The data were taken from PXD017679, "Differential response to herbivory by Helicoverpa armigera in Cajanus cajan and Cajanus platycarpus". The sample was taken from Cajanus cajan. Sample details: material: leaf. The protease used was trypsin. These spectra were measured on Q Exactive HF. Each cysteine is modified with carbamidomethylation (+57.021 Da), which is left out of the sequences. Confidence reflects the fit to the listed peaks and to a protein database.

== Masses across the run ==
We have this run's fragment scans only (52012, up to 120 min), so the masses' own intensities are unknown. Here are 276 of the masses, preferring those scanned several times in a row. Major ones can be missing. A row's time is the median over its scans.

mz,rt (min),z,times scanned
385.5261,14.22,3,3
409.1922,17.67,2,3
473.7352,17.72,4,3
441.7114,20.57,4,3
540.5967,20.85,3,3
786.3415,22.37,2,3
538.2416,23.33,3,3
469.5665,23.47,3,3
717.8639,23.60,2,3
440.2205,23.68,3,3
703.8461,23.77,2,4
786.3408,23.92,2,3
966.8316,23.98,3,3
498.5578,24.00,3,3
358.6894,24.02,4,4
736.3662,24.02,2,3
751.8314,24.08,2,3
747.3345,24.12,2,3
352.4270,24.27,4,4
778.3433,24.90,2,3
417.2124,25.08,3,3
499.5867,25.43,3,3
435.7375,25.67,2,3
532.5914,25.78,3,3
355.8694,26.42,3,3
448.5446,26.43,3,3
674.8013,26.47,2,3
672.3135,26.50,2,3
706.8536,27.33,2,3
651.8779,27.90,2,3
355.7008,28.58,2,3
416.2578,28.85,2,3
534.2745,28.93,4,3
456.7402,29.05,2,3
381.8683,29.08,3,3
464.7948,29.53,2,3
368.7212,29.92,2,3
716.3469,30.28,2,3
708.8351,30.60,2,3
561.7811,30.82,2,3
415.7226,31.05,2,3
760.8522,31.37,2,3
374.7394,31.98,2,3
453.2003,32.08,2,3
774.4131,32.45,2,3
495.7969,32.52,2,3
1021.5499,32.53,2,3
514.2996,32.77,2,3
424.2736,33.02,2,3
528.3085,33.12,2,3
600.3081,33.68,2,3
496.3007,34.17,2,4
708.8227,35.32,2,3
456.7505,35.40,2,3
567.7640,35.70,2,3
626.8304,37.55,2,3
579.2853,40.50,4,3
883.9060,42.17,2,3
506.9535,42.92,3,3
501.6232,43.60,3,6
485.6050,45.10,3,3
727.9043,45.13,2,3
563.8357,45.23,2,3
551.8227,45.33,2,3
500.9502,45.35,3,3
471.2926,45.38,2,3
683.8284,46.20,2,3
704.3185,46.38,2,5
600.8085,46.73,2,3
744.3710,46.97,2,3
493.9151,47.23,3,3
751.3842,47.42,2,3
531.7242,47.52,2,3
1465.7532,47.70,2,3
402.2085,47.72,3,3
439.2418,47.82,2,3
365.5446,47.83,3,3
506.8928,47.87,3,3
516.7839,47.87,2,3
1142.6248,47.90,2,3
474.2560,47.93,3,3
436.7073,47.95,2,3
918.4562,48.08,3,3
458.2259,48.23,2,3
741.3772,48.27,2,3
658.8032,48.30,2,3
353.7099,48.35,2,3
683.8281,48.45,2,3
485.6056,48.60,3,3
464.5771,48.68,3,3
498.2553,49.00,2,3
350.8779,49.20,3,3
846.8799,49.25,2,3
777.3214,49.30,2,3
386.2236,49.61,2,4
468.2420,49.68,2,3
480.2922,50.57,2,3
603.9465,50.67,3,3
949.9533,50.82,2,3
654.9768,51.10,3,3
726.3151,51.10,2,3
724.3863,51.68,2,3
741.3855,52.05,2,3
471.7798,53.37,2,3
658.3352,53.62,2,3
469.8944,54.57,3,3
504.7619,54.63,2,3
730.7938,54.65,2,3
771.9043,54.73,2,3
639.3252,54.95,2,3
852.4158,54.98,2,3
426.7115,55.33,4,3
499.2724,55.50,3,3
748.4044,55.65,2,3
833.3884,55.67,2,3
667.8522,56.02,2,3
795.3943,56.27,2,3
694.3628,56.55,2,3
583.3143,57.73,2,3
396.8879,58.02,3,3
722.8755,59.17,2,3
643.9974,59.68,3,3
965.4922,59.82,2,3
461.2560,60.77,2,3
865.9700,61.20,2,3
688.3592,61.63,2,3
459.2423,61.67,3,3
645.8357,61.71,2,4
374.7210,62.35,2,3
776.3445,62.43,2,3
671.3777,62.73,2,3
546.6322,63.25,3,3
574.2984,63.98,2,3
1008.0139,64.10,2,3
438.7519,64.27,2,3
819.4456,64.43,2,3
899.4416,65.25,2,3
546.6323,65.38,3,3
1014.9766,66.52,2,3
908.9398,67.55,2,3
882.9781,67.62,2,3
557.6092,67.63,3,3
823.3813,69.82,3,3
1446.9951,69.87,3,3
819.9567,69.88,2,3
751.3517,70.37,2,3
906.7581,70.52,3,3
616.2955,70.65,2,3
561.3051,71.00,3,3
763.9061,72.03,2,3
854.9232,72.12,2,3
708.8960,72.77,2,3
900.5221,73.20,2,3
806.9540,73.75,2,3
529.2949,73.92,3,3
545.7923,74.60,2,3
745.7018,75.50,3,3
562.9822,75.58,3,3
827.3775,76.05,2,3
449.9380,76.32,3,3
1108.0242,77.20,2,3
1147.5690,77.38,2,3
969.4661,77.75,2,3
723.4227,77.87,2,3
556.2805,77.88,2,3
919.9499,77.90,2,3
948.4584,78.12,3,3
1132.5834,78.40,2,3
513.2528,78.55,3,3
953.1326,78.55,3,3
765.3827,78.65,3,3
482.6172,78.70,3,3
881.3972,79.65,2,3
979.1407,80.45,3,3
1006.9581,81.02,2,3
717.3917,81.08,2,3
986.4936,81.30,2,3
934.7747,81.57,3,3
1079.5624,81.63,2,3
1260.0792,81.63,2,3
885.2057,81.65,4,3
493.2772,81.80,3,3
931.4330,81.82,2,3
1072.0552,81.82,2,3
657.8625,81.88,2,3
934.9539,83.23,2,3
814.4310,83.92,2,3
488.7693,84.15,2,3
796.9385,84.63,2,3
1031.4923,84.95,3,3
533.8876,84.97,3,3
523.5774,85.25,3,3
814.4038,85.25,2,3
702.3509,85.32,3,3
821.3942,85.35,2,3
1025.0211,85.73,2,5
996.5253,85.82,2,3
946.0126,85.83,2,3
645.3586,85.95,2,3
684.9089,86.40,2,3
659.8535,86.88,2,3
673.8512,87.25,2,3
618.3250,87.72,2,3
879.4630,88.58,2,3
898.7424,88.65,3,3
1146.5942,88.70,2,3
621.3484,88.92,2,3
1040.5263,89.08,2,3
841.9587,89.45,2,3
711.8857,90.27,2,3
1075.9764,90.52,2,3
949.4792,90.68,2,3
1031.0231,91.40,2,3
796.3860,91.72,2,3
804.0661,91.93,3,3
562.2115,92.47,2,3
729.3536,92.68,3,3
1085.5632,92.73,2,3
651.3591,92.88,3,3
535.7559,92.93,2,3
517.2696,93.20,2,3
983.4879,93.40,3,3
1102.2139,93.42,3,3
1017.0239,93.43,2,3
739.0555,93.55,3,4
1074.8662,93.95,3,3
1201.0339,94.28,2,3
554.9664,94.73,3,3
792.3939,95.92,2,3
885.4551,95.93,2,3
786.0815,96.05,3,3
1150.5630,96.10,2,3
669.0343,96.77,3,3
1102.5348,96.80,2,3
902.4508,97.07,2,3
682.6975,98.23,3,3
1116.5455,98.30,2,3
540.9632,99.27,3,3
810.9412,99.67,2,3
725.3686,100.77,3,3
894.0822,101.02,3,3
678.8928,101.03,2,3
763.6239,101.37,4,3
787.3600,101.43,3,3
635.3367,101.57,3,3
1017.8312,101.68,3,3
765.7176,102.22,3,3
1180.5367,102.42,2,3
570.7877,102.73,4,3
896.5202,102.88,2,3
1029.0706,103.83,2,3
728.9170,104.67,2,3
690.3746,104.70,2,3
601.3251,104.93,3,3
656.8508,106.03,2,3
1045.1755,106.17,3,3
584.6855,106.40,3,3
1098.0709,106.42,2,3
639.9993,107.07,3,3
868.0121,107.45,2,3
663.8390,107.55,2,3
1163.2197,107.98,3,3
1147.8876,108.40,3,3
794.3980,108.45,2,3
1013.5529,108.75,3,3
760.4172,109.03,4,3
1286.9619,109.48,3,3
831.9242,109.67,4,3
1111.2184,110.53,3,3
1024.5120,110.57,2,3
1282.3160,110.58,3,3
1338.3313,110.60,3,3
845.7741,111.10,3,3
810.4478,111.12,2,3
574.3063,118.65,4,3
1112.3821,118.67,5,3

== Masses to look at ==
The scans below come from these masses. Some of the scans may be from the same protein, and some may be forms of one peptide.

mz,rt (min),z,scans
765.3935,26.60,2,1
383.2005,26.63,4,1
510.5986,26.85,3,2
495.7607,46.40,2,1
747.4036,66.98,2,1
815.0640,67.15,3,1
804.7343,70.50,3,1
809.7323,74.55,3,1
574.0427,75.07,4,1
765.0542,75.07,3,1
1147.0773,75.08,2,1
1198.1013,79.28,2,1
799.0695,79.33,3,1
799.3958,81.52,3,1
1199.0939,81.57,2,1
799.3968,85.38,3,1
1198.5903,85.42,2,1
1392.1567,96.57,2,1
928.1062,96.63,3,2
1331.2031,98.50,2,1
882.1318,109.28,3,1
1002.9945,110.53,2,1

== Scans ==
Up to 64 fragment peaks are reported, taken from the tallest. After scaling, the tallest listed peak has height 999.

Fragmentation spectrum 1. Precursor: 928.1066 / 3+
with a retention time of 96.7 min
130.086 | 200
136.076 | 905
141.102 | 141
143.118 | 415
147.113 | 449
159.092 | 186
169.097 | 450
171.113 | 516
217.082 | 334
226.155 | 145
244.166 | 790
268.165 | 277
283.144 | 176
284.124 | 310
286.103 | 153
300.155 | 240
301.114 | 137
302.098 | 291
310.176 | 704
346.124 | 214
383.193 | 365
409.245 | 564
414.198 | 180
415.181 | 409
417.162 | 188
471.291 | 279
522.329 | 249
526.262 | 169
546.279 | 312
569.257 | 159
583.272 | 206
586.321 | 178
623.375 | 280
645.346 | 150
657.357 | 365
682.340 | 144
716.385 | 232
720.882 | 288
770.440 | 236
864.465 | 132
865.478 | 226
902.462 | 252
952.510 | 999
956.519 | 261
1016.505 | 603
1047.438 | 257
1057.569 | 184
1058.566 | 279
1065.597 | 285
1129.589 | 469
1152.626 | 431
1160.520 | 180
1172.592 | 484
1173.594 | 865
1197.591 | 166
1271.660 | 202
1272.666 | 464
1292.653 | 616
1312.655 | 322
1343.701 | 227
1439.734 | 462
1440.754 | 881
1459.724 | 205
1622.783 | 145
Putative peptide: AVSSESWGNELYFCSLSNQTIVYK
Confidence: confident, 99%
Protein: glutamate synthase (ferredoxin) (KK1_032080, A0A151RUY7)
Ions assigned: y_1 = 147.113 | y_2 = 310.176 | y_3 = 409.245 | y_4 = 522.329 | y_5 = 623.375 | y_7 = 865.478 | y_8 = 952.510 | y_9 = 1065.597 | y_10 = 1152.626 | y_11 = 1312.655 | y_12 = 1459.724 | y_13 = 1622.783 | b_2 = 171.113 | b_10 = 1047.438 | b_11 = 1160.520 | y_1-NH3 = 130.086 | a_2 = 143.118 | int. GNE = 301.114 | int. GNEL = 414.198 | Y immonium = 136.076 | W immonium = 159.092

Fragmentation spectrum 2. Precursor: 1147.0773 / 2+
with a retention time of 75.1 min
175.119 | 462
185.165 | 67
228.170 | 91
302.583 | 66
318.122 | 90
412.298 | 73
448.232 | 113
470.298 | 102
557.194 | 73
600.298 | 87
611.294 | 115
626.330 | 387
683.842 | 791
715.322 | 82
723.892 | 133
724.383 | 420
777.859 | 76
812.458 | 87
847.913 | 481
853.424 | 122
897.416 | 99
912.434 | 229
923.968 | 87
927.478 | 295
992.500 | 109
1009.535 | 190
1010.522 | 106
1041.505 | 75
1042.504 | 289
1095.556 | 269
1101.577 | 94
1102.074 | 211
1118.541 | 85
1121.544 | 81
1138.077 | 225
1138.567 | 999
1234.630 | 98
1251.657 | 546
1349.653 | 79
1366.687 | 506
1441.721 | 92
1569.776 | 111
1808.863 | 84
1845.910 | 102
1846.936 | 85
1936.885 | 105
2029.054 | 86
Putative peptide: IVKEENVDDIERELYICR
Confidence: confident, 99%
Protein: glutamate synthase (ferredoxin) (KK1_032080, A0A151RUY7)
Ions assigned: y_1 = 175.119 | y_3 = 448.232 | y_4 = 611.294 | y_5 = 724.383 | y_6 = 853.424 | y_7 = 1009.535 | y_8 = 1138.567 | y_9 = 1251.657 | y_9^2+ = 626.330 | y_10 = 1366.687 | y_10^2+ = 683.842 | y_13^2+ = 847.913 | y_14^2+ = 912.434 | b_4 = 470.298 | b_7 = 812.458 | b_8 = 927.478 | b_9 = 1042.504 | b_13 = 1569.776 | b_15 = 1845.910 | y_2-NH3 = 318.122 | y_7-NH3 = 992.500 | y_8-NH3 = 1121.544 | y_9-NH3 = 1234.630 | y_10-NH3 = 1349.653 | a_2 = 185.165 | precursor-H2O^2+ = 1138.077 | int. VK = 228.170

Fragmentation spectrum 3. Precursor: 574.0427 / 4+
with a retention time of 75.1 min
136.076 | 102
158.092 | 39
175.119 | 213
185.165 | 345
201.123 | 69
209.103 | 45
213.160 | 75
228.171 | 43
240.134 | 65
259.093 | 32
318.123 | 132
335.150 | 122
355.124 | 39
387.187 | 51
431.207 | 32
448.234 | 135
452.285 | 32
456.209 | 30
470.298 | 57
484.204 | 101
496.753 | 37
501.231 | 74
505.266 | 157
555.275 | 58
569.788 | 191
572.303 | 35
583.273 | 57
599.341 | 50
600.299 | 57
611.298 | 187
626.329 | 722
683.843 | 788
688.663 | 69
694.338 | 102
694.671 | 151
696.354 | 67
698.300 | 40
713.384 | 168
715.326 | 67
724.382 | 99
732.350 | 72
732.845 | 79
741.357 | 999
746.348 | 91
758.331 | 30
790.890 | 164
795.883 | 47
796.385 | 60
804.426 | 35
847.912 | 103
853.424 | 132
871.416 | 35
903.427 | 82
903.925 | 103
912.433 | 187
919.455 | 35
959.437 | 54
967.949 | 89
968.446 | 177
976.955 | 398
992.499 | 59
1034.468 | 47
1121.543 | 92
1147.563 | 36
Same neutral mass as scan 2, at another charge and at about the same time. Shared peaks include that scan's y_3, y_4, y_5, y_6, y_9^2+, y_10^2+, y_13^2+ and y_14^2+.
Putative peptide: IVKEENVDDIERELYICR
Confidence: confident, 99%
Protein: glutamate synthase (ferredoxin) (KK1_032080, A0A151RUY7)
Ions assigned: y_1 = 175.119 | y_2 = 335.150 | y_3 = 448.234 | y_4 = 611.298 | y_5 = 724.382 | y_6 = 853.424 | y_7^2+ = 505.266 | y_8^2+ = 569.788 | y_9^2+ = 626.329 | y_10^2+ = 683.843 | y_11^2+ = 741.357 | y_12^2+ = 790.890 | y_13^2+ = 847.912 | y_14^2+ = 912.433 | y_15^2+ = 976.955 | y_16^3+ = 694.338 | b_2 = 213.160 | b_4 = 470.298 | b_5 = 599.341 | b_6 = 713.384 | y_1-NH3 = 158.092 | y_2-NH3 = 318.123 | y_3-NH3 = 431.207 | y_7-NH3 = 992.499 | y_7-NH3^2+ = 496.753 | y_8-NH3 = 1121.543 | y_11-H2O^2+ = 732.350 | y_11-NH3^2+ = 732.845 | y_14-H2O^2+ = 903.427 | y_14-NH3^2+ = 903.925 | y_15-H2O^2+ = 967.949 | y_15-NH3^2+ = 968.446 | b_4-H2O = 452.285 | b_6-NH3 = 696.354 | a_2 = 185.165 | int. VK = 228.171 | int. EE = 259.093 | int. KEE = 387.187 | int. KEEN = 501.231 | Y immonium = 136.076 | y_16^3+ M+1 = 694.671

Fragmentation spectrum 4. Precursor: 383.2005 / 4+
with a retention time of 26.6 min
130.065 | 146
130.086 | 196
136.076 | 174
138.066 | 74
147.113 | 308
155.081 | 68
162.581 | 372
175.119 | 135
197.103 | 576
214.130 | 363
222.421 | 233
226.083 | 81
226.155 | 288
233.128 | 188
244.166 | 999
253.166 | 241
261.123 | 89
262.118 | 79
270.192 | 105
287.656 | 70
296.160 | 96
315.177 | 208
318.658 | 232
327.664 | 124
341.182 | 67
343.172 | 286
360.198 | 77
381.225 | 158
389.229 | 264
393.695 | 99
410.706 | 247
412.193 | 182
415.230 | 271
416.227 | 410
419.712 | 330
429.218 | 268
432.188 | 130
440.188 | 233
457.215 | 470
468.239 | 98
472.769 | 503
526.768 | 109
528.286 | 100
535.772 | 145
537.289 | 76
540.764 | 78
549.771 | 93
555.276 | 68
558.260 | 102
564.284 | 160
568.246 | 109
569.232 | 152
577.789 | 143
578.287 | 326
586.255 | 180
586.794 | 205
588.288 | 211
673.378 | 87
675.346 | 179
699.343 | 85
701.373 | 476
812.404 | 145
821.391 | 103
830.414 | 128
Putative peptide: GRENEIRPYGNPK
Confidence: confident, 99%
Protein: glutamate synthase (ferredoxin) (KK1_032080, A0A151RUY7)
Ions assigned: y_1 = 147.113 | y_2 = 244.166 | y_4 = 415.230 | y_6 = 675.346 | y_7^2+ = 416.227 | y_8^2+ = 472.769 | y_9^2+ = 537.289 | b_2 = 214.130 | b_3 = 343.172 | b_4 = 457.215 | b_5 = 586.255 | b_6 = 699.343 | b_10^2+ = 586.794 | y_1-NH3 = 130.086 | y_2-H2O = 226.155 | y_3-NH3 = 341.182 | y_9-H2O^2+ = 528.286 | b_2-NH3 = 197.103 | b_4-NH3 = 440.188 | b_5-H2O = 568.246 | b_5-NH3 = 569.232 | b_7-NH3^2+ = 419.712 | b_8-NH3^2+ = 468.239 | b_9-NH3^2+ = 549.771 | b_10-H2O^2+ = 577.789 | a_3 = 315.177 | a_4 = 429.218 | a_5 = 558.260 | int. PY-CO = 233.128 | int. PY = 261.123 | int. IR = 270.192 | int. PYGN = 432.188 | Y immonium = 136.076

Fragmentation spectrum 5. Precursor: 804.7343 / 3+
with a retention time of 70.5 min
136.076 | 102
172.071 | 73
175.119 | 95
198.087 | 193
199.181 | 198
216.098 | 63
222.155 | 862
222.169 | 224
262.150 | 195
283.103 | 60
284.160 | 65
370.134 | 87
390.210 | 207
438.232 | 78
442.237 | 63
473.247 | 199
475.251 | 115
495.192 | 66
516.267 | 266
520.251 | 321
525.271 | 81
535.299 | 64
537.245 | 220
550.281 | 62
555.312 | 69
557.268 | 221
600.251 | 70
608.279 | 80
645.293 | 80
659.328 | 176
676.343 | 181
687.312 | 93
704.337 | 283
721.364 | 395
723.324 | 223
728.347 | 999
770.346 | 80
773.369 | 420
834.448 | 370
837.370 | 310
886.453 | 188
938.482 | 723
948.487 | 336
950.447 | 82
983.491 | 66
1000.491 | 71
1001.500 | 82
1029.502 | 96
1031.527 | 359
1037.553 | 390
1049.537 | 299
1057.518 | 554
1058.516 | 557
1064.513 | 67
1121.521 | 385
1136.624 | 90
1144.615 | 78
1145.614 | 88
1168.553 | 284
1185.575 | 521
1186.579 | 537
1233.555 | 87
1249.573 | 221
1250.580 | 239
Putative peptide: LLGHNGEINTIQGNLNWM[Oxidation]QSR via the M+1 peak
Confidence: confident, 99%
Protein: glutamate synthase (ferredoxin) (KK1_032080, A0A151RUY7)
Ions assigned: y_1 = 175.119 | y_2 = 262.150 | y_3 = 390.210 | y_4 = 537.245 | y_5 = 723.324 | y_6 = 837.370 | y_7 = 950.447 | y_9 = 1121.521 | y_10 = 1249.573 | b_5 = 535.299 | b_7 = 721.364 | b_8 = 834.448 | b_9 = 948.487 | b_10 = 1049.537 | b_10^2+ = 525.271 | y_4-CH4SO = 473.247 | y_5-CH4SO = 659.328 | y_6-CH4SO = 773.369 | y_7-CH4SO = 886.453 | y_8-CH4SO = 1000.491 | y_9-CH4SO = 1057.518 | y_10-CH4SO = 1185.575 | b_7-NH3 = 704.337 | b_10-H2O = 1031.527 | b_10-H2O^2+ = 516.267 | b_11-H2O = 1144.615 | a_2 = 199.181 | y_8-CH4SO M+1 = 1001.500 | y_9-CH4SO M+1 = 1058.516 | b_11-H2O M+1 = 1145.614 | y_10-CH4SO M+1 = 1186.579 | y_10 M+1 = 1250.580

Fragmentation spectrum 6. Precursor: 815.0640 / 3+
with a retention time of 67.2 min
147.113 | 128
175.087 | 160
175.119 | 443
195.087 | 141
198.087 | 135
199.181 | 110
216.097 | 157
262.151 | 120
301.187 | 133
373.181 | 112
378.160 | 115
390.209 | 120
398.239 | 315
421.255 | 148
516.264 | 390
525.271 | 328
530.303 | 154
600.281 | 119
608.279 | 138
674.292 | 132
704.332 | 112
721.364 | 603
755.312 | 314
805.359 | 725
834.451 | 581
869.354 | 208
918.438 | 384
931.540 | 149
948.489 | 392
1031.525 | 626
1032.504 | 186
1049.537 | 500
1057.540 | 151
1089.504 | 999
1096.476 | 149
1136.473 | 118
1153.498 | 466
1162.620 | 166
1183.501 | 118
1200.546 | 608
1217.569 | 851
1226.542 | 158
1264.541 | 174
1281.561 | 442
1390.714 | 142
Putative peptide: LLGHNGEINTIQGNLNW[Dioxidation]M[Oxidation]QSR
Confidence: probable, 90%
Protein: glutamate synthase (ferredoxin) (KK1_032080, A0A151RUY7)
Ions assigned: y_1 = 175.119 | y_2 = 262.151 | y_3 = 390.209 | y_5 = 755.312 | y_5^2+ = 378.160 | y_6 = 869.354 | y_8 = 1096.476 | y_9 = 1153.498 | y_10 = 1281.561 | b_4 = 421.255 | b_7 = 721.364 | b_8 = 834.451 | b_9 = 948.489 | b_10 = 1049.537 | b_10^2+ = 525.271 | b_11 = 1162.620 | y_3-NH3 = 373.181 | y_6-CH4SO = 805.359 | y_7-CH4SO = 918.438 | y_9-CH4SO = 1089.504 | y_9-NH3 = 1136.473 | y_10-CH4SO = 1217.569 | y_10-NH3 = 1264.541 | b_7-NH3 = 704.332 | b_10-H2O = 1031.525 | b_10-NH3 = 1032.504 | b_10-H2O^2+ = 516.264 | a_2 = 199.181 | int. GH = 195.087 | int. NT-H2O = 198.087 | int. NT = 216.097

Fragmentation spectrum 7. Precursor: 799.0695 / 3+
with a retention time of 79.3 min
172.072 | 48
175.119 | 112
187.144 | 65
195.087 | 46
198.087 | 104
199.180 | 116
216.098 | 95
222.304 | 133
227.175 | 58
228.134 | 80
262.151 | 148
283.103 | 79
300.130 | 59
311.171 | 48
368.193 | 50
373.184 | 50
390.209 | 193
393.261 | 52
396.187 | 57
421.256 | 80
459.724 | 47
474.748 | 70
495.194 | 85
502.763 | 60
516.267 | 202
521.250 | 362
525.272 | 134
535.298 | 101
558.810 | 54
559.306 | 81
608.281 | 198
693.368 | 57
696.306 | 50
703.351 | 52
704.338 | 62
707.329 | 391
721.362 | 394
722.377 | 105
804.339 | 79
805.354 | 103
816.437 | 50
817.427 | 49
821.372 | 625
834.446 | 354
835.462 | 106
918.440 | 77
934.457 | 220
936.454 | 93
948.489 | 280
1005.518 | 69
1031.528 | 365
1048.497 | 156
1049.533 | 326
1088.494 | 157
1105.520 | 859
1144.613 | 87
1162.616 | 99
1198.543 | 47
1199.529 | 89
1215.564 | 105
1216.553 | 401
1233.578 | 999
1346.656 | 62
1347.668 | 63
Relative to scan 6, the neutral mass is about 47.98 Da lighter. The peaks in common include scan 6's b_8, b_9, b_10, b_10^2+, b_11, y_1, y_2 and y_3. Shifted by that mass: that scan's y_5 to 707.329, y_6 to 821.372, y_8 to 1048.497, y_9 to 1105.520, y_10 to 1233.578.
Putative peptide: LLGHNGEINTIQGNLNWMQSR
Confidence: confident, 99%
Protein: glutamate synthase (ferredoxin) (KK1_032080, A0A151RUY7)
Ions assigned: y_1 = 175.119 | y_2 = 262.151 | y_3 = 390.209 | y_4 = 521.250 | y_5 = 707.329 | y_6 = 821.372 | y_7 = 934.457 | y_8 = 1048.497 | y_9 = 1105.520 | y_10 = 1233.578 | y_11 = 1346.656 | b_2 = 227.175 | b_4 = 421.256 | b_5 = 535.298 | b_7 = 721.362 | b_8 = 834.446 | b_9 = 948.489 | b_9^2+ = 474.748 | b_10 = 1049.533 | b_10^2+ = 525.272 | b_11 = 1162.616 | y_3-NH3 = 373.184 | y_6-NH3 = 804.339 | y_9-NH3 = 1088.494 | y_10-H2O = 1215.564 | y_10-NH3 = 1216.553 | y_10-H2O^2+ = 608.281 | b_7-H2O = 703.351 | b_7-NH3 = 704.338 | b_8-H2O = 816.437 | b_8-NH3 = 817.427 | b_10-H2O = 1031.528 | b_10-H2O^2+ = 516.267 | b_11-H2O = 1144.613 | a_2 = 199.180 | a_4 = 393.261 | a_7 = 693.368 | int. NG = 172.072 | int. GH = 195.087 | int. NT-H2O = 198.087 | int. NT = 216.098 | int. IN = 228.134 | int. QGN = 300.130 | y_11 M+1 = 1347.668

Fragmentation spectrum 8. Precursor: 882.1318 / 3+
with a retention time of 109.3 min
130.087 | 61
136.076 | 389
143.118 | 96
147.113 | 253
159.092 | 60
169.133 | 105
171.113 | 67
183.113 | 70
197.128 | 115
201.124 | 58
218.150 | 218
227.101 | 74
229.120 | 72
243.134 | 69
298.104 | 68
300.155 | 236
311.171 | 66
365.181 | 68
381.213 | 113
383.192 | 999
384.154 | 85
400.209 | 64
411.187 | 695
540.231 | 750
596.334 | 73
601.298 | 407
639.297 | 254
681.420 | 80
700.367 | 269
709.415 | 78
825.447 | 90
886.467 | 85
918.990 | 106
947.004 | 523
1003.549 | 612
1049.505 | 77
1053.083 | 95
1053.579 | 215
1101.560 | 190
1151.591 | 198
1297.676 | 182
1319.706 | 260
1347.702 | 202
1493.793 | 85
Putative peptide: [Gln->pyro-Glu]-QEGLEVLGWRPVPVNTSVVGYYAK
Confidence: confident, 99%
Protein: glutamate synthase (ferredoxin) (KK1_032080, A0A151RUY7)
Ions assigned: y_1 = 147.113 | y_2 = 218.150 | y_3 = 381.213 | y_5 = 601.298 | y_6 = 700.367 | y_8 = 886.467 | y_10 = 1101.560 | y_12 = 1297.676 | y_14 = 1493.793 | y_15^2+ = 825.447 | y_17^2+ = 947.004 | y_18^2+ = 1003.549 | y_19^2+ = 1053.083 | b_3 = 298.104 | b_4 = 411.187 | b_5 = 540.231 | b_6 = 639.297 | b_10 = 1151.591 | b_12 = 1347.702 | y_1-NH3 = 130.087 | y_2-NH3 = 201.124 | a_4 = 383.192 | a_12 = 1319.706 | int. GL-CO = 143.118 | int. PV-CO = 169.133 | int. GL = 171.113 | int. PV = 197.128 | int. EV = 229.120 | int. LE = 243.134 | int. EGL = 300.155 | int. PVN = 311.171 | int. GYY = 384.154 | int. GWR = 400.209 | Y immonium = 136.076 | W immonium = 159.092 | y_19^2+ M+1 = 1053.579

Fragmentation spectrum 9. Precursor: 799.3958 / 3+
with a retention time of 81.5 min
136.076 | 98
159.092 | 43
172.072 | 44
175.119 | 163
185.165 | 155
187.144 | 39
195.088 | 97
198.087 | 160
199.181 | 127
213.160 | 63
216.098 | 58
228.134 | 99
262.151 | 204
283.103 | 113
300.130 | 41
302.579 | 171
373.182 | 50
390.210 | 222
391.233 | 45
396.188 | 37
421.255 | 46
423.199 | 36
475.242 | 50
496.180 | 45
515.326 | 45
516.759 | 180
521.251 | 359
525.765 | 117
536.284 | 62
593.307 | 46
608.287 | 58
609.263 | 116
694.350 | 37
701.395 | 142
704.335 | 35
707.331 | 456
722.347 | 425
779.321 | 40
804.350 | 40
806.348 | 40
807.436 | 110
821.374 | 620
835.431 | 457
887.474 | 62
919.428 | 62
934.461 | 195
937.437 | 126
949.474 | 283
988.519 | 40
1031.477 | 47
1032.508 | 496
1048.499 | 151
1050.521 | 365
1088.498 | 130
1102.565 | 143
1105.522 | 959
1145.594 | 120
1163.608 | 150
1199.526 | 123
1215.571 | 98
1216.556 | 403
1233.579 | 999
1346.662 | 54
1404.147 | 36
Compared with scan 7, this peptide measures about 0.98 Da heavier. The peaks in common include scan 7's y_4, y_5, y_6, y_7, y_8, y_9, y_10 and y_11. Shifted by that mass, divided by the ion's charge: scan 7's b_5 to 536.284, b_7 to 722.347, b_8 to 835.431, b_9 to 949.474, b_9^2+ to 475.242.
Putative peptide: LLGHN[Deamidated]GEINTIQGNLNWMQSR
Confidence: confident, 98%
Protein: glutamate synthase (ferredoxin) (KK1_032080, A0A151RUY7)
Ions assigned: y_1 = 175.119 | y_2 = 262.151 | y_3 = 390.210 | y_4 = 521.251 | y_5 = 707.331 | y_6 = 821.374 | y_7 = 934.461 | y_8 = 1048.499 | y_9 = 1105.522 | y_10 = 1233.579 | y_11 = 1346.662 | b_4 = 421.255 | b_5 = 536.284 | b_6 = 593.307 | b_7 = 722.347 | b_8 = 835.431 | b_9 = 949.474 | b_9^2+ = 475.242 | b_10 = 1050.521 | b_10^2+ = 525.765 | b_11 = 1163.608 | y_3-NH3 = 373.182 | y_6-NH3 = 804.350 | y_8-NH3 = 1031.477 | y_9-NH3 = 1088.498 | y_10-H2O = 1215.571 | y_10-NH3 = 1216.556 | y_10-H2O^2+ = 608.287 | b_7-H2O = 704.335 | b_10-H2O = 1032.508 | b_10-H2O^2+ = 516.759 | b_11-H2O = 1145.594 | a_2 = 199.181 | a_7 = 694.350 | a_8 = 807.436 | int. GN = 172.072 | int. GH = 195.088 | int. NT-H2O = 198.087 | int. NT = 216.098 | int. IN = 228.134 | int. QGN = 300.130 | int. LGHN[Deamidated] = 423.199 | W immonium = 159.092

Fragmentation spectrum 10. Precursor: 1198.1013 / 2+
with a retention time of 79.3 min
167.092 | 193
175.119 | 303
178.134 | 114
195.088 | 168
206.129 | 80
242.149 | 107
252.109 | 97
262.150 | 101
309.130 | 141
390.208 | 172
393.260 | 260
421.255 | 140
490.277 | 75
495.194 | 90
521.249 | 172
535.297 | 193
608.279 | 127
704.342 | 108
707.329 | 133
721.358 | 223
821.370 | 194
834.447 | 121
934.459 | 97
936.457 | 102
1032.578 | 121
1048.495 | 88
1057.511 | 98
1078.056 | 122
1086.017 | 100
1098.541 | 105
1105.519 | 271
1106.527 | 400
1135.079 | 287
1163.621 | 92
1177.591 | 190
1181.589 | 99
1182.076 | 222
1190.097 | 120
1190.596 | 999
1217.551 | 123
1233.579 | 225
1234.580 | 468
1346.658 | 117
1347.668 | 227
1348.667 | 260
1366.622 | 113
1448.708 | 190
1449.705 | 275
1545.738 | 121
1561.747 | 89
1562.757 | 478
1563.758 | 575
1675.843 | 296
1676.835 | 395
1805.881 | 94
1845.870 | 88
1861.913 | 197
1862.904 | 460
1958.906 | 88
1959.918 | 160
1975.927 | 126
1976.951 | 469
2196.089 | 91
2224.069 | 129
Same neutral mass as scan 7, at another charge and at about the same time. Recurring here: scan 7's y_4, y_5, y_6, y_7, y_8, y_9, y_10 and y_11.
Putative peptide: LLGHNGEINTIQGNLNWMQSR
Confidence: confident, 99%
Protein: glutamate synthase (ferredoxin) (KK1_032080, A0A151RUY7)
Ions assigned: y_1 = 175.119 | y_2 = 262.150 | y_3 = 390.208 | y_4 = 521.249 | y_5 = 707.329 | y_6 = 821.370 | y_7 = 934.459 | y_8 = 1048.495 | y_9 = 1105.519 | y_10 = 1233.579 | y_11 = 1346.658 | y_13 = 1561.747 | b_4 = 421.255 | b_5 = 535.297 | b_7 = 721.358 | b_8 = 834.447 | b_7-NH3 = 704.342 | a_4 = 393.260 | int. GHN = 309.130

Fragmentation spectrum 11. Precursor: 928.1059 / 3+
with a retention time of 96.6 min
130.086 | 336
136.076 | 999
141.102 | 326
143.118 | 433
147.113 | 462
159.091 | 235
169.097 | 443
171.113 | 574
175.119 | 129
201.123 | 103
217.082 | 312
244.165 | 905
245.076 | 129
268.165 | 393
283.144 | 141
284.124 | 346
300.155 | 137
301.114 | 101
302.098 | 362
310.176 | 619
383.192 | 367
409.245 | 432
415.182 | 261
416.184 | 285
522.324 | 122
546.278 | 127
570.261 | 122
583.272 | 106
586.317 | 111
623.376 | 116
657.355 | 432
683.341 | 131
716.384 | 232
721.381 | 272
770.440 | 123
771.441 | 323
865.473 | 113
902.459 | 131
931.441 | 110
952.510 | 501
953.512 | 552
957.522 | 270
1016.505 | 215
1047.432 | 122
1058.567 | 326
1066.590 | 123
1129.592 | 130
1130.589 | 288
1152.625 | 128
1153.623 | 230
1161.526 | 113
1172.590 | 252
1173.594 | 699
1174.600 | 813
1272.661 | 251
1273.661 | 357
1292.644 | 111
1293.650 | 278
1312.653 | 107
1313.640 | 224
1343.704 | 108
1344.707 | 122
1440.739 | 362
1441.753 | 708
Same precursor as scan 1 and at about the same time. Shared peaks include scan 1's y_2, y_3, y_4, y_5, y_7, y_8, y_10 and y_11.
Putative peptide: AVSSESWGNELYFCSLSNQTIVYK
Confidence: probable, 90%
Protein: glutamate synthase (ferredoxin) (KK1_032080, A0A151RUY7)
Ions assigned: y_1 = 147.113 | y_2 = 310.176 | y_3 = 409.245 | y_4 = 522.324 | y_5 = 623.376 | y_7 = 865.473 | y_8 = 952.510 | y_10 = 1152.625 | y_11 = 1312.653 | b_2 = 171.113 | b_10 = 1047.432 | y_1-NH3 = 130.086 | a_2 = 143.118 | int. GNE = 301.114 | Y immonium = 136.076 | W immonium = 159.091 | y_8 M+1 = 953.512

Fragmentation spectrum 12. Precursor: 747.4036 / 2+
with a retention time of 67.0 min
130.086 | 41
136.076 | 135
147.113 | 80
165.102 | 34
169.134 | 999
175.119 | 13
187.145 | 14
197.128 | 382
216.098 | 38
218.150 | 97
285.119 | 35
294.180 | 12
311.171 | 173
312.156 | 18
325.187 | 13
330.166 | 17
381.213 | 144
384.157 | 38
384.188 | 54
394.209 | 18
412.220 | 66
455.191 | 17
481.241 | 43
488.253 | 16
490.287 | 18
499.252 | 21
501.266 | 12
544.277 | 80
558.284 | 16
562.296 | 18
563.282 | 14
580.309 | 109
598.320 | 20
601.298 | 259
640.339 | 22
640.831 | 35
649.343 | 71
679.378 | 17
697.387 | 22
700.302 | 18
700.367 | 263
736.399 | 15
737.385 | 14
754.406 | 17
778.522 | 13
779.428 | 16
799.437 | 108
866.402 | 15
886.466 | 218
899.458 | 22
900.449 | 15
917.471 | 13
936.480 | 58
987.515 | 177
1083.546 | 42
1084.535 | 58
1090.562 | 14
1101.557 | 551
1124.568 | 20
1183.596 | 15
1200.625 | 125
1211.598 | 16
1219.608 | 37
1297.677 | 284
Compared with scan 8, the neutral mass is about 1150.58 Da lighter. The peaks in common include that scan's y_1, y_2, y_3, y_5, y_6, y_8, y_10 and y_12.
Putative peptide: PVPVNTSVVGYYAK
Confidence: confident, 99%
Protein: glutamate synthase (ferredoxin) (KK1_032080, A0A151RUY7)
Ions assigned: y_1 = 147.113 | y_2 = 218.150 | y_3 = 381.213 | y_4 = 544.277 | y_5 = 601.298 | y_6 = 700.367 | y_7 = 799.437 | y_8 = 886.466 | y_9 = 987.515 | y_10 = 1101.557 | y_11 = 1200.625 | y_12 = 1297.677 | y_12^2+ = 649.343 | b_2 = 197.128 | b_3 = 294.180 | y_1-NH3 = 130.086 | y_10-H2O = 1083.546 | y_10-NH3 = 1084.535 | y_11-NH3 = 1183.596 | y_12-H2O^2+ = 640.339 | y_12-NH3^2+ = 640.831 | a_2 = 169.134 | int. NT = 216.098 | int. PVN = 311.171 | int. GYY = 384.157 | int. PVNT = 412.220 | int. GYYA = 455.191 | int. PVNTS = 499.252 | int. PVNTSV = 598.320 | Y immonium = 136.076

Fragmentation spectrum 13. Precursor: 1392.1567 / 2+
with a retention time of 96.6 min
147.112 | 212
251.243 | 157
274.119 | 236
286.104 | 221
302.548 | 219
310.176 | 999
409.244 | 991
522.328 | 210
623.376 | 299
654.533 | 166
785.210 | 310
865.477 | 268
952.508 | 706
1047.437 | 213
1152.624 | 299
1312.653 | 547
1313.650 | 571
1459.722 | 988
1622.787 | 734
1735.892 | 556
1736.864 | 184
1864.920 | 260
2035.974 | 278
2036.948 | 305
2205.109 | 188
Putative peptide: AVSSESWGNELYFCSLSNQTIVYK via the M+1 peak
Confidence: confident, 99%
Protein: glutamate synthase (ferredoxin) (KK1_032080, A0A151RUY7)
Ions assigned: y_1 = 147.112 | y_2 = 310.176 | y_3 = 409.244 | y_4 = 522.328 | y_5 = 623.376 | y_7 = 865.477 | y_8 = 952.508 | y_10 = 1152.624 | y_11 = 1312.653 | y_12 = 1459.722 | y_13 = 1622.787 | y_15 = 1864.920 | y_17 = 2035.974 | b_10 = 1047.437 | int. SW = 274.119 | y_11 M+1 = 1313.650

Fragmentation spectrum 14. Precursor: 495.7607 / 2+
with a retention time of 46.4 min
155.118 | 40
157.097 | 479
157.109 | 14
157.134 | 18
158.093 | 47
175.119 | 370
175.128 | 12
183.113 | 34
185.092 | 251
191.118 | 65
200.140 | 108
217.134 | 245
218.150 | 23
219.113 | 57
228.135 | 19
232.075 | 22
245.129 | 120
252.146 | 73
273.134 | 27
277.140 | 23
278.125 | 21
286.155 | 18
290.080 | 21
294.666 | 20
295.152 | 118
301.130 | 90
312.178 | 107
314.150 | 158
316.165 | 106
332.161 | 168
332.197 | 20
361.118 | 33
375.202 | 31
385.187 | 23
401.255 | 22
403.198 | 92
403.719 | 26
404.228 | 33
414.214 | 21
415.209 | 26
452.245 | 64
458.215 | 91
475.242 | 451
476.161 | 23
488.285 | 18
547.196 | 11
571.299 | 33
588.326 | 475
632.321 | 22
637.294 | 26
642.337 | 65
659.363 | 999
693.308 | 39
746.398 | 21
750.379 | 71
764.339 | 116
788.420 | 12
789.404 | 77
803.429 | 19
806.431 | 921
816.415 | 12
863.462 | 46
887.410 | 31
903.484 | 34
Putative peptide: SPFAIYHR
Confidence: confident, 99%
Protein: glutamate synthase (ferredoxin) (KK1_032080, A0A151RUY7)
Ions assigned: y_1 = 175.119 | y_2 = 312.178 | y_3 = 475.242 | y_4 = 588.326 | y_4^2+ = 294.666 | y_5 = 659.363 | y_6 = 806.431 | y_6^2+ = 403.719 | y_7 = 903.484 | y_7^2+ = 452.245 | b_2 = 185.092 | b_3 = 332.161 | b_4 = 403.198 | y_1-H2O = 157.109 | y_1-NH3 = 158.093 | y_2-NH3 = 295.152 | y_3-NH3 = 458.215 | y_4-NH3 = 571.299 | y_4-NH3^2+ = 286.155 | y_5-NH3 = 642.337 | y_6-NH3 = 789.404 | b_3-H2O = 314.150 | b_4-H2O = 385.187 | a_2 = 157.097 | a_4 = 375.202 | int. FA-CO = 191.118 | int. PF-CO = 217.134 | int. FA = 219.113 | int. PF = 245.129 | int. YH-CO = 273.134 | int. YH = 301.130 | int. PFA = 316.165 | int. FAI = 332.197 | int. IYH = 414.214

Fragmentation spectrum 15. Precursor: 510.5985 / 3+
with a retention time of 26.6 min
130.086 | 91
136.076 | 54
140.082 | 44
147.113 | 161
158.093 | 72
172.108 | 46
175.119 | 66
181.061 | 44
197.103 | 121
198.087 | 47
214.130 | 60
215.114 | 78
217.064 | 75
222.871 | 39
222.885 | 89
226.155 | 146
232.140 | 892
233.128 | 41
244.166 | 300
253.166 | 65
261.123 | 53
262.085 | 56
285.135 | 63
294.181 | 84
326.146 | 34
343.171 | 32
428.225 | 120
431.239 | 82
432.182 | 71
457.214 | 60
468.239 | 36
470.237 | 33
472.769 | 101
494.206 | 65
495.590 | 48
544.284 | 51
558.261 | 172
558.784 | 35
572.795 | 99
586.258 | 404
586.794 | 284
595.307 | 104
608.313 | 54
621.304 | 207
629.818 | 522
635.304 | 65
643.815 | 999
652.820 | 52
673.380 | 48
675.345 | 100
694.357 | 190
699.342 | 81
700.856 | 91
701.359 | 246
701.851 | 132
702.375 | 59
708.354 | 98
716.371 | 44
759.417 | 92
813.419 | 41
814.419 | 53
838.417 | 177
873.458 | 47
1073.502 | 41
Same neutral mass as scan 4, in a different charge state and at about the same time. Shared peaks include that scan's b_4, b_5, b_6, b_10^2+, y_1, y_2, y_6 and y_8^2+.
Putative peptide: GRENEIRPYGNPK
Confidence: confident, 99%
Protein: glutamate synthase (ferredoxin) (KK1_032080, A0A151RUY7)
Ions assigned: y_1 = 147.113 | y_2 = 244.166 | y_6 = 675.345 | y_8^2+ = 472.769 | b_2 = 214.130 | b_3 = 343.171 | b_4 = 457.214 | b_5 = 586.258 | b_6 = 699.342 | b_7^2+ = 428.225 | b_10^2+ = 586.794 | b_11^2+ = 643.815 | y_1-NH3 = 130.086 | y_2-H2O = 226.155 | y_7-NH3 = 814.419 | b_2-NH3 = 197.103 | b_3-NH3 = 326.146 | b_7-NH3 = 838.417 | b_8-NH3^2+ = 468.239 | b_11-NH3^2+ = 635.304 | a_5 = 558.261 | int. PY-CO = 233.128 | int. PY = 261.123 | Y immonium = 136.076

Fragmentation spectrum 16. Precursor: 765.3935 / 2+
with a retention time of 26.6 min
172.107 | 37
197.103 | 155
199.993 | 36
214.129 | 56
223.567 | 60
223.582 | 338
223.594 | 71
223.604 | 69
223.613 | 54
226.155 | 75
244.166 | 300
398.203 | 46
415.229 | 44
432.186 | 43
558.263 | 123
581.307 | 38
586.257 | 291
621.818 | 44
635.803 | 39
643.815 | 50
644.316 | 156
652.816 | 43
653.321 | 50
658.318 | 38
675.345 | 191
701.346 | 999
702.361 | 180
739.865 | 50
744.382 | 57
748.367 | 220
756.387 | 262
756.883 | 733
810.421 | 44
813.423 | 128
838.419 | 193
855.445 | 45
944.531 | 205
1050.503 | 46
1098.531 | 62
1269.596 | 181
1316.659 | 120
Same neutral mass as scan 4, in a different charge state and at about the same time. The peaks in common include that scan's b_2, b_5, y_2, y_4 and y_6.
Putative peptide: GRENEIRPYGNPK
Confidence: probable, 90%
Protein: glutamate synthase (ferredoxin) (KK1_032080, A0A151RUY7)
Ions assigned: y_2 = 244.166 | y_4 = 415.229 | y_6 = 675.345 | y_8 = 944.531 | y_11 = 1316.659 | b_2 = 214.129 | b_5 = 586.257 | b_7 = 855.445 | b_11^2+ = 643.815 | y_2-H2O = 226.155 | y_4-NH3 = 398.203 | y_6-NH3 = 658.318 | b_2-NH3 = 197.103 | b_7-NH3 = 838.419 | b_9-NH3 = 1098.531 | b_11-NH3 = 1269.596 | a_5 = 558.263 | precursor-H2O^2+ = 756.387 | precursor-NH3^2+ = 756.883 | int. PYGN = 432.186

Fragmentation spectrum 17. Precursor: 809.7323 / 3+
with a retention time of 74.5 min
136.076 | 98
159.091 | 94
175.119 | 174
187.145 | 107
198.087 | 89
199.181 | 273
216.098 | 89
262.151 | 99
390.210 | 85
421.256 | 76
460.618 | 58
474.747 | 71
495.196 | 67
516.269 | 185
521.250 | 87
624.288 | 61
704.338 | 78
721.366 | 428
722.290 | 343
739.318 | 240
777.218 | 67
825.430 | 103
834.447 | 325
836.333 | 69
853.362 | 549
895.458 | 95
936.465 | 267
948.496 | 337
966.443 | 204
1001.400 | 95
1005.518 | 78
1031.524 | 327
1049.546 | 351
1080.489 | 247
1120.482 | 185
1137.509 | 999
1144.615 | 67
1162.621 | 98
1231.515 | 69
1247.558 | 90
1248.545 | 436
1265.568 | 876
Relative to scan 6, the neutral mass is about 16.00 Da lighter. Shared peaks include scan 6's b_7, b_8, b_9, b_10, b_11, y_1, y_2 and y_3. Shifted by that mass: that scan's y_5 to 739.318, y_6 to 853.362, y_8 to 1080.489, y_9 to 1137.509, y_10 to 1265.568.
Putative peptide: LLGHNGEINTIQGNLNW[Dioxidation]MQSR
Confidence: probable, 90%
Protein: glutamate synthase (ferredoxin) (KK1_032080, A0A151RUY7)
Ions assigned: y_1 = 175.119 | y_2 = 262.151 | y_3 = 390.210 | y_4 = 521.250 | y_5 = 739.318 | y_6 = 853.362 | y_7 = 966.443 | y_8 = 1080.489 | y_9 = 1137.509 | y_10 = 1265.568 | b_4 = 421.256 | b_7 = 721.366 | b_8 = 834.447 | b_9 = 948.496 | b_9^2+ = 474.747 | b_10 = 1049.546 | b_11 = 1162.621 | y_5-NH3 = 722.290 | y_6-NH3 = 836.333 | y_9-NH3 = 1120.482 | y_10-H2O = 1247.558 | y_10-NH3 = 1248.545 | y_10-H2O^2+ = 624.288 | b_7-NH3 = 704.338 | b_10-H2O = 1031.524 | b_10-H2O^2+ = 516.269 | b_11-H2O = 1144.615 | a_2 = 199.181 | int. NT-H2O = 198.087 | int. NT = 216.098 | W immonium = 159.091

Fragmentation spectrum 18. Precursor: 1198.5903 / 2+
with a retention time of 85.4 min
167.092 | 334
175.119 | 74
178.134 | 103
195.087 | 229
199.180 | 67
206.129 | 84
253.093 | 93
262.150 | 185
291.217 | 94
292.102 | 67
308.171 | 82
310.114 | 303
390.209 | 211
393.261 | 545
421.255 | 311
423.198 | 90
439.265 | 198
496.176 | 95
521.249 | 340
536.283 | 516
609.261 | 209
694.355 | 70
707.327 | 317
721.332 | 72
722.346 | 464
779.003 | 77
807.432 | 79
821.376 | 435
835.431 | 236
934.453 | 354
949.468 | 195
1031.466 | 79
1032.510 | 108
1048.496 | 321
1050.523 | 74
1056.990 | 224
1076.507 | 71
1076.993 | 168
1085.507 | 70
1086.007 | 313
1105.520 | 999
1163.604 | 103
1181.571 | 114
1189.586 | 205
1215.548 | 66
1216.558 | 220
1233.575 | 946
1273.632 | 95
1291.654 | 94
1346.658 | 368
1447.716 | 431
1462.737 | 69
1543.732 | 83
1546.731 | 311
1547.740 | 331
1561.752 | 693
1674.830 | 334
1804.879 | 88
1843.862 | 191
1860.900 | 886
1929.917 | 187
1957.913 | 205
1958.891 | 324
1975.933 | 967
Same neutral mass as scan 9, in a different charge state, but 4 min later. The peaks in common include scan 9's y_4, y_5, y_6, y_7, y_8, y_9, y_10 and y_11.
Putative peptide: LLGHN[Deamidated]GEINTIQGNLNWMQSR
Confidence: confident, 99%
Protein: glutamate synthase (ferredoxin) (KK1_032080, A0A151RUY7)
Ions assigned: y_1 = 175.119 | y_2 = 262.150 | y_3 = 390.209 | y_4 = 521.249 | y_5 = 707.327 | y_6 = 821.376 | y_7 = 934.453 | y_8 = 1048.496 | y_9 = 1105.520 | y_10 = 1233.575 | y_11 = 1346.658 | y_12 = 1447.716 | y_13 = 1561.752 | y_14 = 1674.830 | y_16 = 1860.900 | y_17 = 1975.933 | y_18^2+ = 1056.990 | y_19^2+ = 1085.507 | b_4 = 421.255 | b_5 = 536.283 | b_7 = 722.346 | b_8 = 835.431 | b_9 = 949.468 | b_10 = 1050.523 | b_11 = 1163.604 | b_12 = 1291.654 | b_14 = 1462.737 | y_8-NH3 = 1031.466 | y_10-NH3 = 1216.558 | y_13-H2O = 1543.732 | y_16-NH3 = 1843.862 | y_17-H2O = 1957.913 | y_17-NH3 = 1958.891 | y_19-H2O^2+ = 1076.507 | y_19-NH3^2+ = 1076.993 | b_10-H2O = 1032.510 | a_2 = 199.180 | a_4 = 393.261 | a_7 = 694.355 | a_8 = 807.432 | precursor-H2O^2+ = 1189.586 | int. GH-CO = 167.092 | int. GH = 195.087 | int. HN[Deamidated] = 253.093 | int. LGH = 308.171 | int. GHN[Deamidated] = 310.114 | int. LGHN[Deamidated] = 423.198

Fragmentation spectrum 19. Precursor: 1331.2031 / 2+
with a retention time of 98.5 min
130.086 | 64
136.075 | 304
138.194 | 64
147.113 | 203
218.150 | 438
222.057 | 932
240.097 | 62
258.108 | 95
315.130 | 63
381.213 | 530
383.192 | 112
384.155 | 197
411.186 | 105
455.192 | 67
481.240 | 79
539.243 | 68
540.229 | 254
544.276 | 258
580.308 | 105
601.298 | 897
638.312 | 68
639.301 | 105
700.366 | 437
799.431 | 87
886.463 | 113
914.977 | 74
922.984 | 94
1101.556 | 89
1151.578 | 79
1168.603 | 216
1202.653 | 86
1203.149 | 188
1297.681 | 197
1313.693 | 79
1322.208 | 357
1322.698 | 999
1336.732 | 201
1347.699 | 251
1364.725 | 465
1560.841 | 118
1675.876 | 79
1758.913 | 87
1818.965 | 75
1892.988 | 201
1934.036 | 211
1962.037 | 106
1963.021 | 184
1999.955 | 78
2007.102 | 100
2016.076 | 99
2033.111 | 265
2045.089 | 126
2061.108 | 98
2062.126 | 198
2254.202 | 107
Relative to scan 8, the neutral mass is about 17.02 Da heavier. The peaks in common include scan 8's y_1, y_2, y_3, y_5, y_6, y_8, y_10 and y_12. Shifted by that mass: that scan's b_3 to 315.130, b_10 to 1168.603, b_12 to 1364.725.
Putative peptide: QEGLEVLGWRPVPVNTSVVGYYAK
Confidence: confident, 99%
Protein: glutamate synthase (ferredoxin) (KK1_032080, A0A151RUY7)
Ions assigned: y_1 = 147.113 | y_2 = 218.150 | y_3 = 381.213 | y_4 = 544.276 | y_5 = 601.298 | y_6 = 700.366 | y_7 = 799.431 | y_8 = 886.463 | y_10 = 1101.556 | y_12 = 1297.681 | y_17 = 1892.988 | y_22^2+ = 1202.653 | b_2 = 258.108 | b_3 = 315.130 | b_10 = 1168.603 | b_12 = 1364.725 | b_14 = 1560.841 | b_18 = 1962.037 | b_19 = 2061.108 | y_1-NH3 = 130.086 | y_16-NH3 = 1818.965 | b_2-H2O = 240.097 | b_4-NH3 = 411.186 | b_5-H2O = 539.243 | b_5-NH3 = 540.229 | b_6-H2O = 638.312 | b_6-NH3 = 639.301 | b_10-NH3 = 1151.578 | b_12-NH3 = 1347.699 | b_16-NH3 = 1758.913 | b_17-H2O^2+ = 922.984 | a_12 = 1336.732 | a_18 = 1934.036 | a_19 = 2033.111 | precursor-H2O^2+ = 1322.208 | precursor-NH3^2+ = 1322.698 | int. GYY = 384.155 | int. GYYA = 455.192 | Y immonium = 136.075 | y_22^2+ M+1 = 1203.149 | b_19 M+1 = 2062.126

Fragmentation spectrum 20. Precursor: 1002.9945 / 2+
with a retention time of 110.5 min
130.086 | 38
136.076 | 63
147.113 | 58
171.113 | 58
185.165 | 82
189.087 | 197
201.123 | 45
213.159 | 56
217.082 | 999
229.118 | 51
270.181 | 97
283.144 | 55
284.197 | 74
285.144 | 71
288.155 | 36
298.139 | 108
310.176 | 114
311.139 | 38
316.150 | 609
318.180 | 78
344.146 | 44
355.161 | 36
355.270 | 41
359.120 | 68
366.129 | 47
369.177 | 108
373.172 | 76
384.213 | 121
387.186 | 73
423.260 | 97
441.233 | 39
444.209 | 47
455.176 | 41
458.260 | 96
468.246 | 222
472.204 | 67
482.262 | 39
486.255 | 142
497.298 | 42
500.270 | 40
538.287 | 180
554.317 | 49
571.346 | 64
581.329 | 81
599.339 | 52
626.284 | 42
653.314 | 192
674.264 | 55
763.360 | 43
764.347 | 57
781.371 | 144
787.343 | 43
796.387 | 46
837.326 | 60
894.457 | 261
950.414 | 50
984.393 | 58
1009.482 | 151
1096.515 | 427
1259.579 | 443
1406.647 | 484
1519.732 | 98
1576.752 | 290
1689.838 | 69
Putative peptide: SEVLGLFYSDLQDDLYK
Confidence: confident, 99%
Protein: glutamate synthase (ferredoxin) (KK1_032080, A0A151RUY7)
Ions assigned: y_1 = 147.113 | y_2 = 310.176 | y_3 = 423.260 | y_4 = 538.287 | y_5 = 653.314 | y_6 = 781.371 | y_7 = 894.457 | y_8 = 1009.482 | y_9 = 1096.515 | y_10 = 1259.579 | y_11 = 1406.647 | y_12 = 1519.732 | y_13 = 1576.752 | y_14 = 1689.838 | b_2 = 217.082 | b_3 = 316.150 | b_5 = 486.255 | b_6 = 599.339 | y_1-NH3 = 130.086 | y_6-H2O = 763.360 | y_6-NH3 = 764.347 | b_3-H2O = 298.139 | b_5-H2O = 468.246 | b_6-H2O = 581.329 | a_2 = 189.087 | a_3 = 288.155 | a_5 = 458.260 | a_6 = 571.346 | int. LG = 171.113 | int. VL-CO = 185.165 | int. EV-CO = 201.123 | int. VL = 213.159 | int. EV = 229.118 | int. VLG = 270.181 | int. FY-CO = 283.144 | int. LGL = 284.197 | int. FY = 311.139 | int. GLF = 318.180 | int. DDL = 344.146 | int. QDD = 359.120 | int. YSD = 366.129 | int. SDLQ = 444.209 | int. DLQD = 472.204 | Y immonium = 136.076

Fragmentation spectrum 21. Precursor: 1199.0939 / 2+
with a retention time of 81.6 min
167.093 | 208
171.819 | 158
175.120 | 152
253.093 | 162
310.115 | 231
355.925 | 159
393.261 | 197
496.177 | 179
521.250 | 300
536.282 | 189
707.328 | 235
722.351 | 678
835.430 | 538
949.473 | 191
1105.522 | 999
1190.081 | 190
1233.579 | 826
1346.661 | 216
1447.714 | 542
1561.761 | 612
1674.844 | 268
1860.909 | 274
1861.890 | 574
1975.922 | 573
Putative peptide: LLGHN[Deamidated]GEINTIQGNLNWMQSR via the M+1 peak
Confidence: probable, 90%
Protein: glutamate synthase (ferredoxin) (KK1_032080, A0A151RUY7)
Ions assigned: y_1 = 175.120 | y_4 = 521.250 | y_5 = 707.328 | y_9 = 1105.522 | y_10 = 1233.579 | y_11 = 1346.661 | y_12 = 1447.714 | y_13 = 1561.761 | y_14 = 1674.844 | y_16 = 1860.909 | y_17 = 1975.922 | b_5 = 536.282 | b_7 = 722.351 | b_8 = 835.430 | b_9 = 949.473 | precursor-NH3^2+ = 1190.081 | int. HN[Deamidated] = 253.093 | int. GHN[Deamidated] = 310.115

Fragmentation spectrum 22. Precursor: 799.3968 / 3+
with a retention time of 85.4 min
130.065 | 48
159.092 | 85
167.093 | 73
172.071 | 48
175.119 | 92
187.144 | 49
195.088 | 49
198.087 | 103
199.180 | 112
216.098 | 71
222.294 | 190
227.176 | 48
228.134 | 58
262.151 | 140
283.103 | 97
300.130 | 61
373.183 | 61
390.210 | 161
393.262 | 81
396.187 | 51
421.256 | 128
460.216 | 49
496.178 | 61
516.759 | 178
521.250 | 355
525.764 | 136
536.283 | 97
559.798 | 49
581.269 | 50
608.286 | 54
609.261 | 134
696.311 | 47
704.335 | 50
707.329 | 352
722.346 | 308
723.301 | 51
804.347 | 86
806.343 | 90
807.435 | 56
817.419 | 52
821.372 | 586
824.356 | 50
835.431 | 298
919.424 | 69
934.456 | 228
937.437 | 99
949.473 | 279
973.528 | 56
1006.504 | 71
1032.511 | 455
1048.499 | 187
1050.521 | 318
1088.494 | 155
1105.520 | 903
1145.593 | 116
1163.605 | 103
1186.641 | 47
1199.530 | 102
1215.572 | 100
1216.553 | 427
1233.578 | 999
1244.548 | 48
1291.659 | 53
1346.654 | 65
The same neutral mass as scan 18, at another charge and at about the same time. The peaks in common include that scan's y_4, y_5, y_6, y_7, y_8, y_9, y_10 and y_11.
Putative peptide: LLGHN[Deamidated]GEINTIQGNLNWMQSR
Confidence: confident, 98%
Protein: glutamate synthase (ferredoxin) (KK1_032080, A0A151RUY7)
Ions assigned: y_1 = 175.119 | y_2 = 262.151 | y_3 = 390.210 | y_4 = 521.250 | y_5 = 707.329 | y_6 = 821.372 | y_7 = 934.456 | y_8 = 1048.499 | y_9 = 1105.520 | y_10 = 1233.578 | y_11 = 1346.654 | b_2 = 227.176 | b_4 = 421.256 | b_5 = 536.283 | b_7 = 722.346 | b_8 = 835.431 | b_9 = 949.473 | b_10 = 1050.521 | b_10^2+ = 525.764 | b_11 = 1163.605 | b_12 = 1291.659 | y_3-NH3 = 373.183 | y_6-NH3 = 804.347 | y_9-NH3 = 1088.494 | y_10-H2O = 1215.572 | y_10-NH3 = 1216.553 | y_10-H2O^2+ = 608.286 | b_7-H2O = 704.335 | b_8-H2O = 817.419 | b_10-H2O = 1032.511 | b_10-H2O^2+ = 516.759 | b_11-H2O = 1145.593 | a_2 = 199.180 | a_4 = 393.262 | a_8 = 807.435 | int. GH-CO = 167.093 | int. GN = 172.071 | int. GH = 195.088 | int. NT-H2O = 198.087 | int. NT = 216.098 | int. IN = 228.134 | int. QGN = 300.130 | W immonium = 159.092

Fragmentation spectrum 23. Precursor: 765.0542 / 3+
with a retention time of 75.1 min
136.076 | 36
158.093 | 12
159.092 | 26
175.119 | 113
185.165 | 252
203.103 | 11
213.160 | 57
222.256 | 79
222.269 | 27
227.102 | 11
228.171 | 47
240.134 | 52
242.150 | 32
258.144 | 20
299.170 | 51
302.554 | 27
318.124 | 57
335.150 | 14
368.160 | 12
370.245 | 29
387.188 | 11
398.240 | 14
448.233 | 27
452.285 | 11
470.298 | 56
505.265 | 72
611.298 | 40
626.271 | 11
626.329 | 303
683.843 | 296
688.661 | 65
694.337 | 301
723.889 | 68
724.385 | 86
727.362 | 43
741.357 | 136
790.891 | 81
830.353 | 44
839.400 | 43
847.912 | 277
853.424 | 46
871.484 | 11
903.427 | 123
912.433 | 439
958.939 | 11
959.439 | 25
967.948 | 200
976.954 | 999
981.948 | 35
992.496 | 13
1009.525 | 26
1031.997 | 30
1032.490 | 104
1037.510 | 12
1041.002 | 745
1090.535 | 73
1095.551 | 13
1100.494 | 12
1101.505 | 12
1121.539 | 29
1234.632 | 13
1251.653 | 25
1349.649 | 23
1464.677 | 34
The same neutral mass as scan 2, in a different charge state and at about the same time. Shared peaks include scan 2's y_5, y_6, y_7, y_9, y_9^2+, y_10^2+, y_13^2+ and y_14^2+.
Putative peptide: IVKEENVDDIERELYICR
Confidence: confident, 99%
Protein: glutamate synthase (ferredoxin) (KK1_032080, A0A151RUY7)
Ions assigned: y_1 = 175.119 | y_2 = 335.150 | y_3 = 448.233 | y_4 = 611.298 | y_5 = 724.385 | y_6 = 853.424 | y_7 = 1009.525 | y_7^2+ = 505.265 | y_9 = 1251.653 | y_9^2+ = 626.329 | y_10^2+ = 683.843 | y_11^2+ = 741.357 | y_12^2+ = 790.891 | y_13^2+ = 847.912 | y_14^2+ = 912.433 | y_15^2+ = 976.954 | y_16^2+ = 1041.002 | y_16^3+ = 694.337 | y_17^2+ = 1090.535 | y_17^3+ = 727.362 | b_2 = 213.160 | b_4 = 470.298 | y_1-NH3 = 158.093 | y_2-NH3 = 318.124 | y_7-NH3 = 992.496 | y_8-NH3 = 1121.539 | y_9-NH3 = 1234.632 | y_10-NH3 = 1349.649 | y_11-NH3 = 1464.677 | y_13-NH3^2+ = 839.400 | y_14-H2O^2+ = 903.427 | y_15-H2O^2+ = 967.948 | y_16-H2O^2+ = 1031.997 | y_16-NH3^2+ = 1032.490 | b_4-H2O = 452.285 | a_2 = 185.165 | int. VK = 228.171 | int. KE-H2O = 240.134 | int. KE = 258.144 | int. KEE = 387.188 | Y immonium = 136.076

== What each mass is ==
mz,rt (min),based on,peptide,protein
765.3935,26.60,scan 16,GRENEIRPYGNPK,glutamate synthase (ferredoxin) (A0A151RUY7)
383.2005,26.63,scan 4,GRENEIRPYGNPK,glutamate synthase (ferredoxin) (A0A151RUY7)
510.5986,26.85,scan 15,GRENEIRPYGNPK,glutamate synthase (ferredoxin) (A0A151RUY7)
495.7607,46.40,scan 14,SPFAIYHR,glutamate synthase (ferredoxin) (A0A151RUY7)
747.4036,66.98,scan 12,PVPVNTSVVGYYAK,glutamate synthase (ferredoxin) (A0A151RUY7)
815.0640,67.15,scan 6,LLGHNGEINTIQGNLNW[Dioxidation]M[Oxidation]QSR,glutamate synthase (ferredoxin) (A0A151RUY7)
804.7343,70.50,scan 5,LLGHNGEINTIQGNLNWM[Oxidation]QSR via the M+1 peak,glutamate synthase (ferredoxin) (A0A151RUY7)
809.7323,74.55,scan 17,LLGHNGEINTIQGNLNW[Dioxidation]MQSR,glutamate synthase (ferredoxin) (A0A151RUY7)
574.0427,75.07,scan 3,IVKEENVDDIERELYICR,glutamate synthase (ferredoxin) (A0A151RUY7)
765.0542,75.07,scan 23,IVKEENVDDIERELYICR,glutamate synthase (ferredoxin) (A0A151RUY7)
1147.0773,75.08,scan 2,IVKEENVDDIERELYICR,glutamate synthase (ferredoxin) (A0A151RUY7)
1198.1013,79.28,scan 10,LLGHNGEINTIQGNLNWMQSR,glutamate synthase (ferredoxin) (A0A151RUY7)
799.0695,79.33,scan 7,LLGHNGEINTIQGNLNWMQSR,glutamate synthase (ferredoxin) (A0A151RUY7)
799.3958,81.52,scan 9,LLGHN[Deamidated]GEINTIQGNLNWMQSR,glutamate synthase (ferredoxin) (A0A151RUY7)
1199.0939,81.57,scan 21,LLGHN[Deamidated]GEINTIQGNLNWMQSR via the M+1 peak,glutamate synthase (ferredoxin) (A0A151RUY7)
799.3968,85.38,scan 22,LLGHN[Deamidated]GEINTIQGNLNWMQSR,glutamate synthase (ferredoxin) (A0A151RUY7)
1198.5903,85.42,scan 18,LLGHN[Deamidated]GEINTIQGNLNWMQSR,glutamate synthase (ferredoxin) (A0A151RUY7)
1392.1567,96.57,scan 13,AVSSESWGNELYFCSLSNQTIVYK via the M+1 peak,glutamate synthase (ferredoxin) (A0A151RUY7)
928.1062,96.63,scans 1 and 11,AVSSESWGNELYFCSLSNQTIVYK,glutamate synthase (ferredoxin) (A0A151RUY7)
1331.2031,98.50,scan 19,QEGLEVLGWRPVPVNTSVVGYYAK,glutamate synthase (ferredoxin) (A0A151RUY7)
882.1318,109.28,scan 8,[Gln->pyro-Glu]-QEGLEVLGWRPVPVNTSVVGYYAK,glutamate synthase (ferredoxin) (A0A151RUY7)
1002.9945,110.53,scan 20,SEVLGLFYSDLQDDLYK,glutamate synthase (ferredoxin) (A0A151RUY7)

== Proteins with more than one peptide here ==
- Scans 1, 2, 3, 4, 5, 6, 7, 8, 9, 10, 11, 12, 13, 14, 15, 16, 17, 18, 19, 20, 21, 22 and 23: 8 peptides of glutamate synthase (ferredoxin) (KK1_032080, A0A151RUY7). These scans cover residues 199-222, 235-252, 258-281, 286-310, 328-348 and 359-371 of its 1617 residues.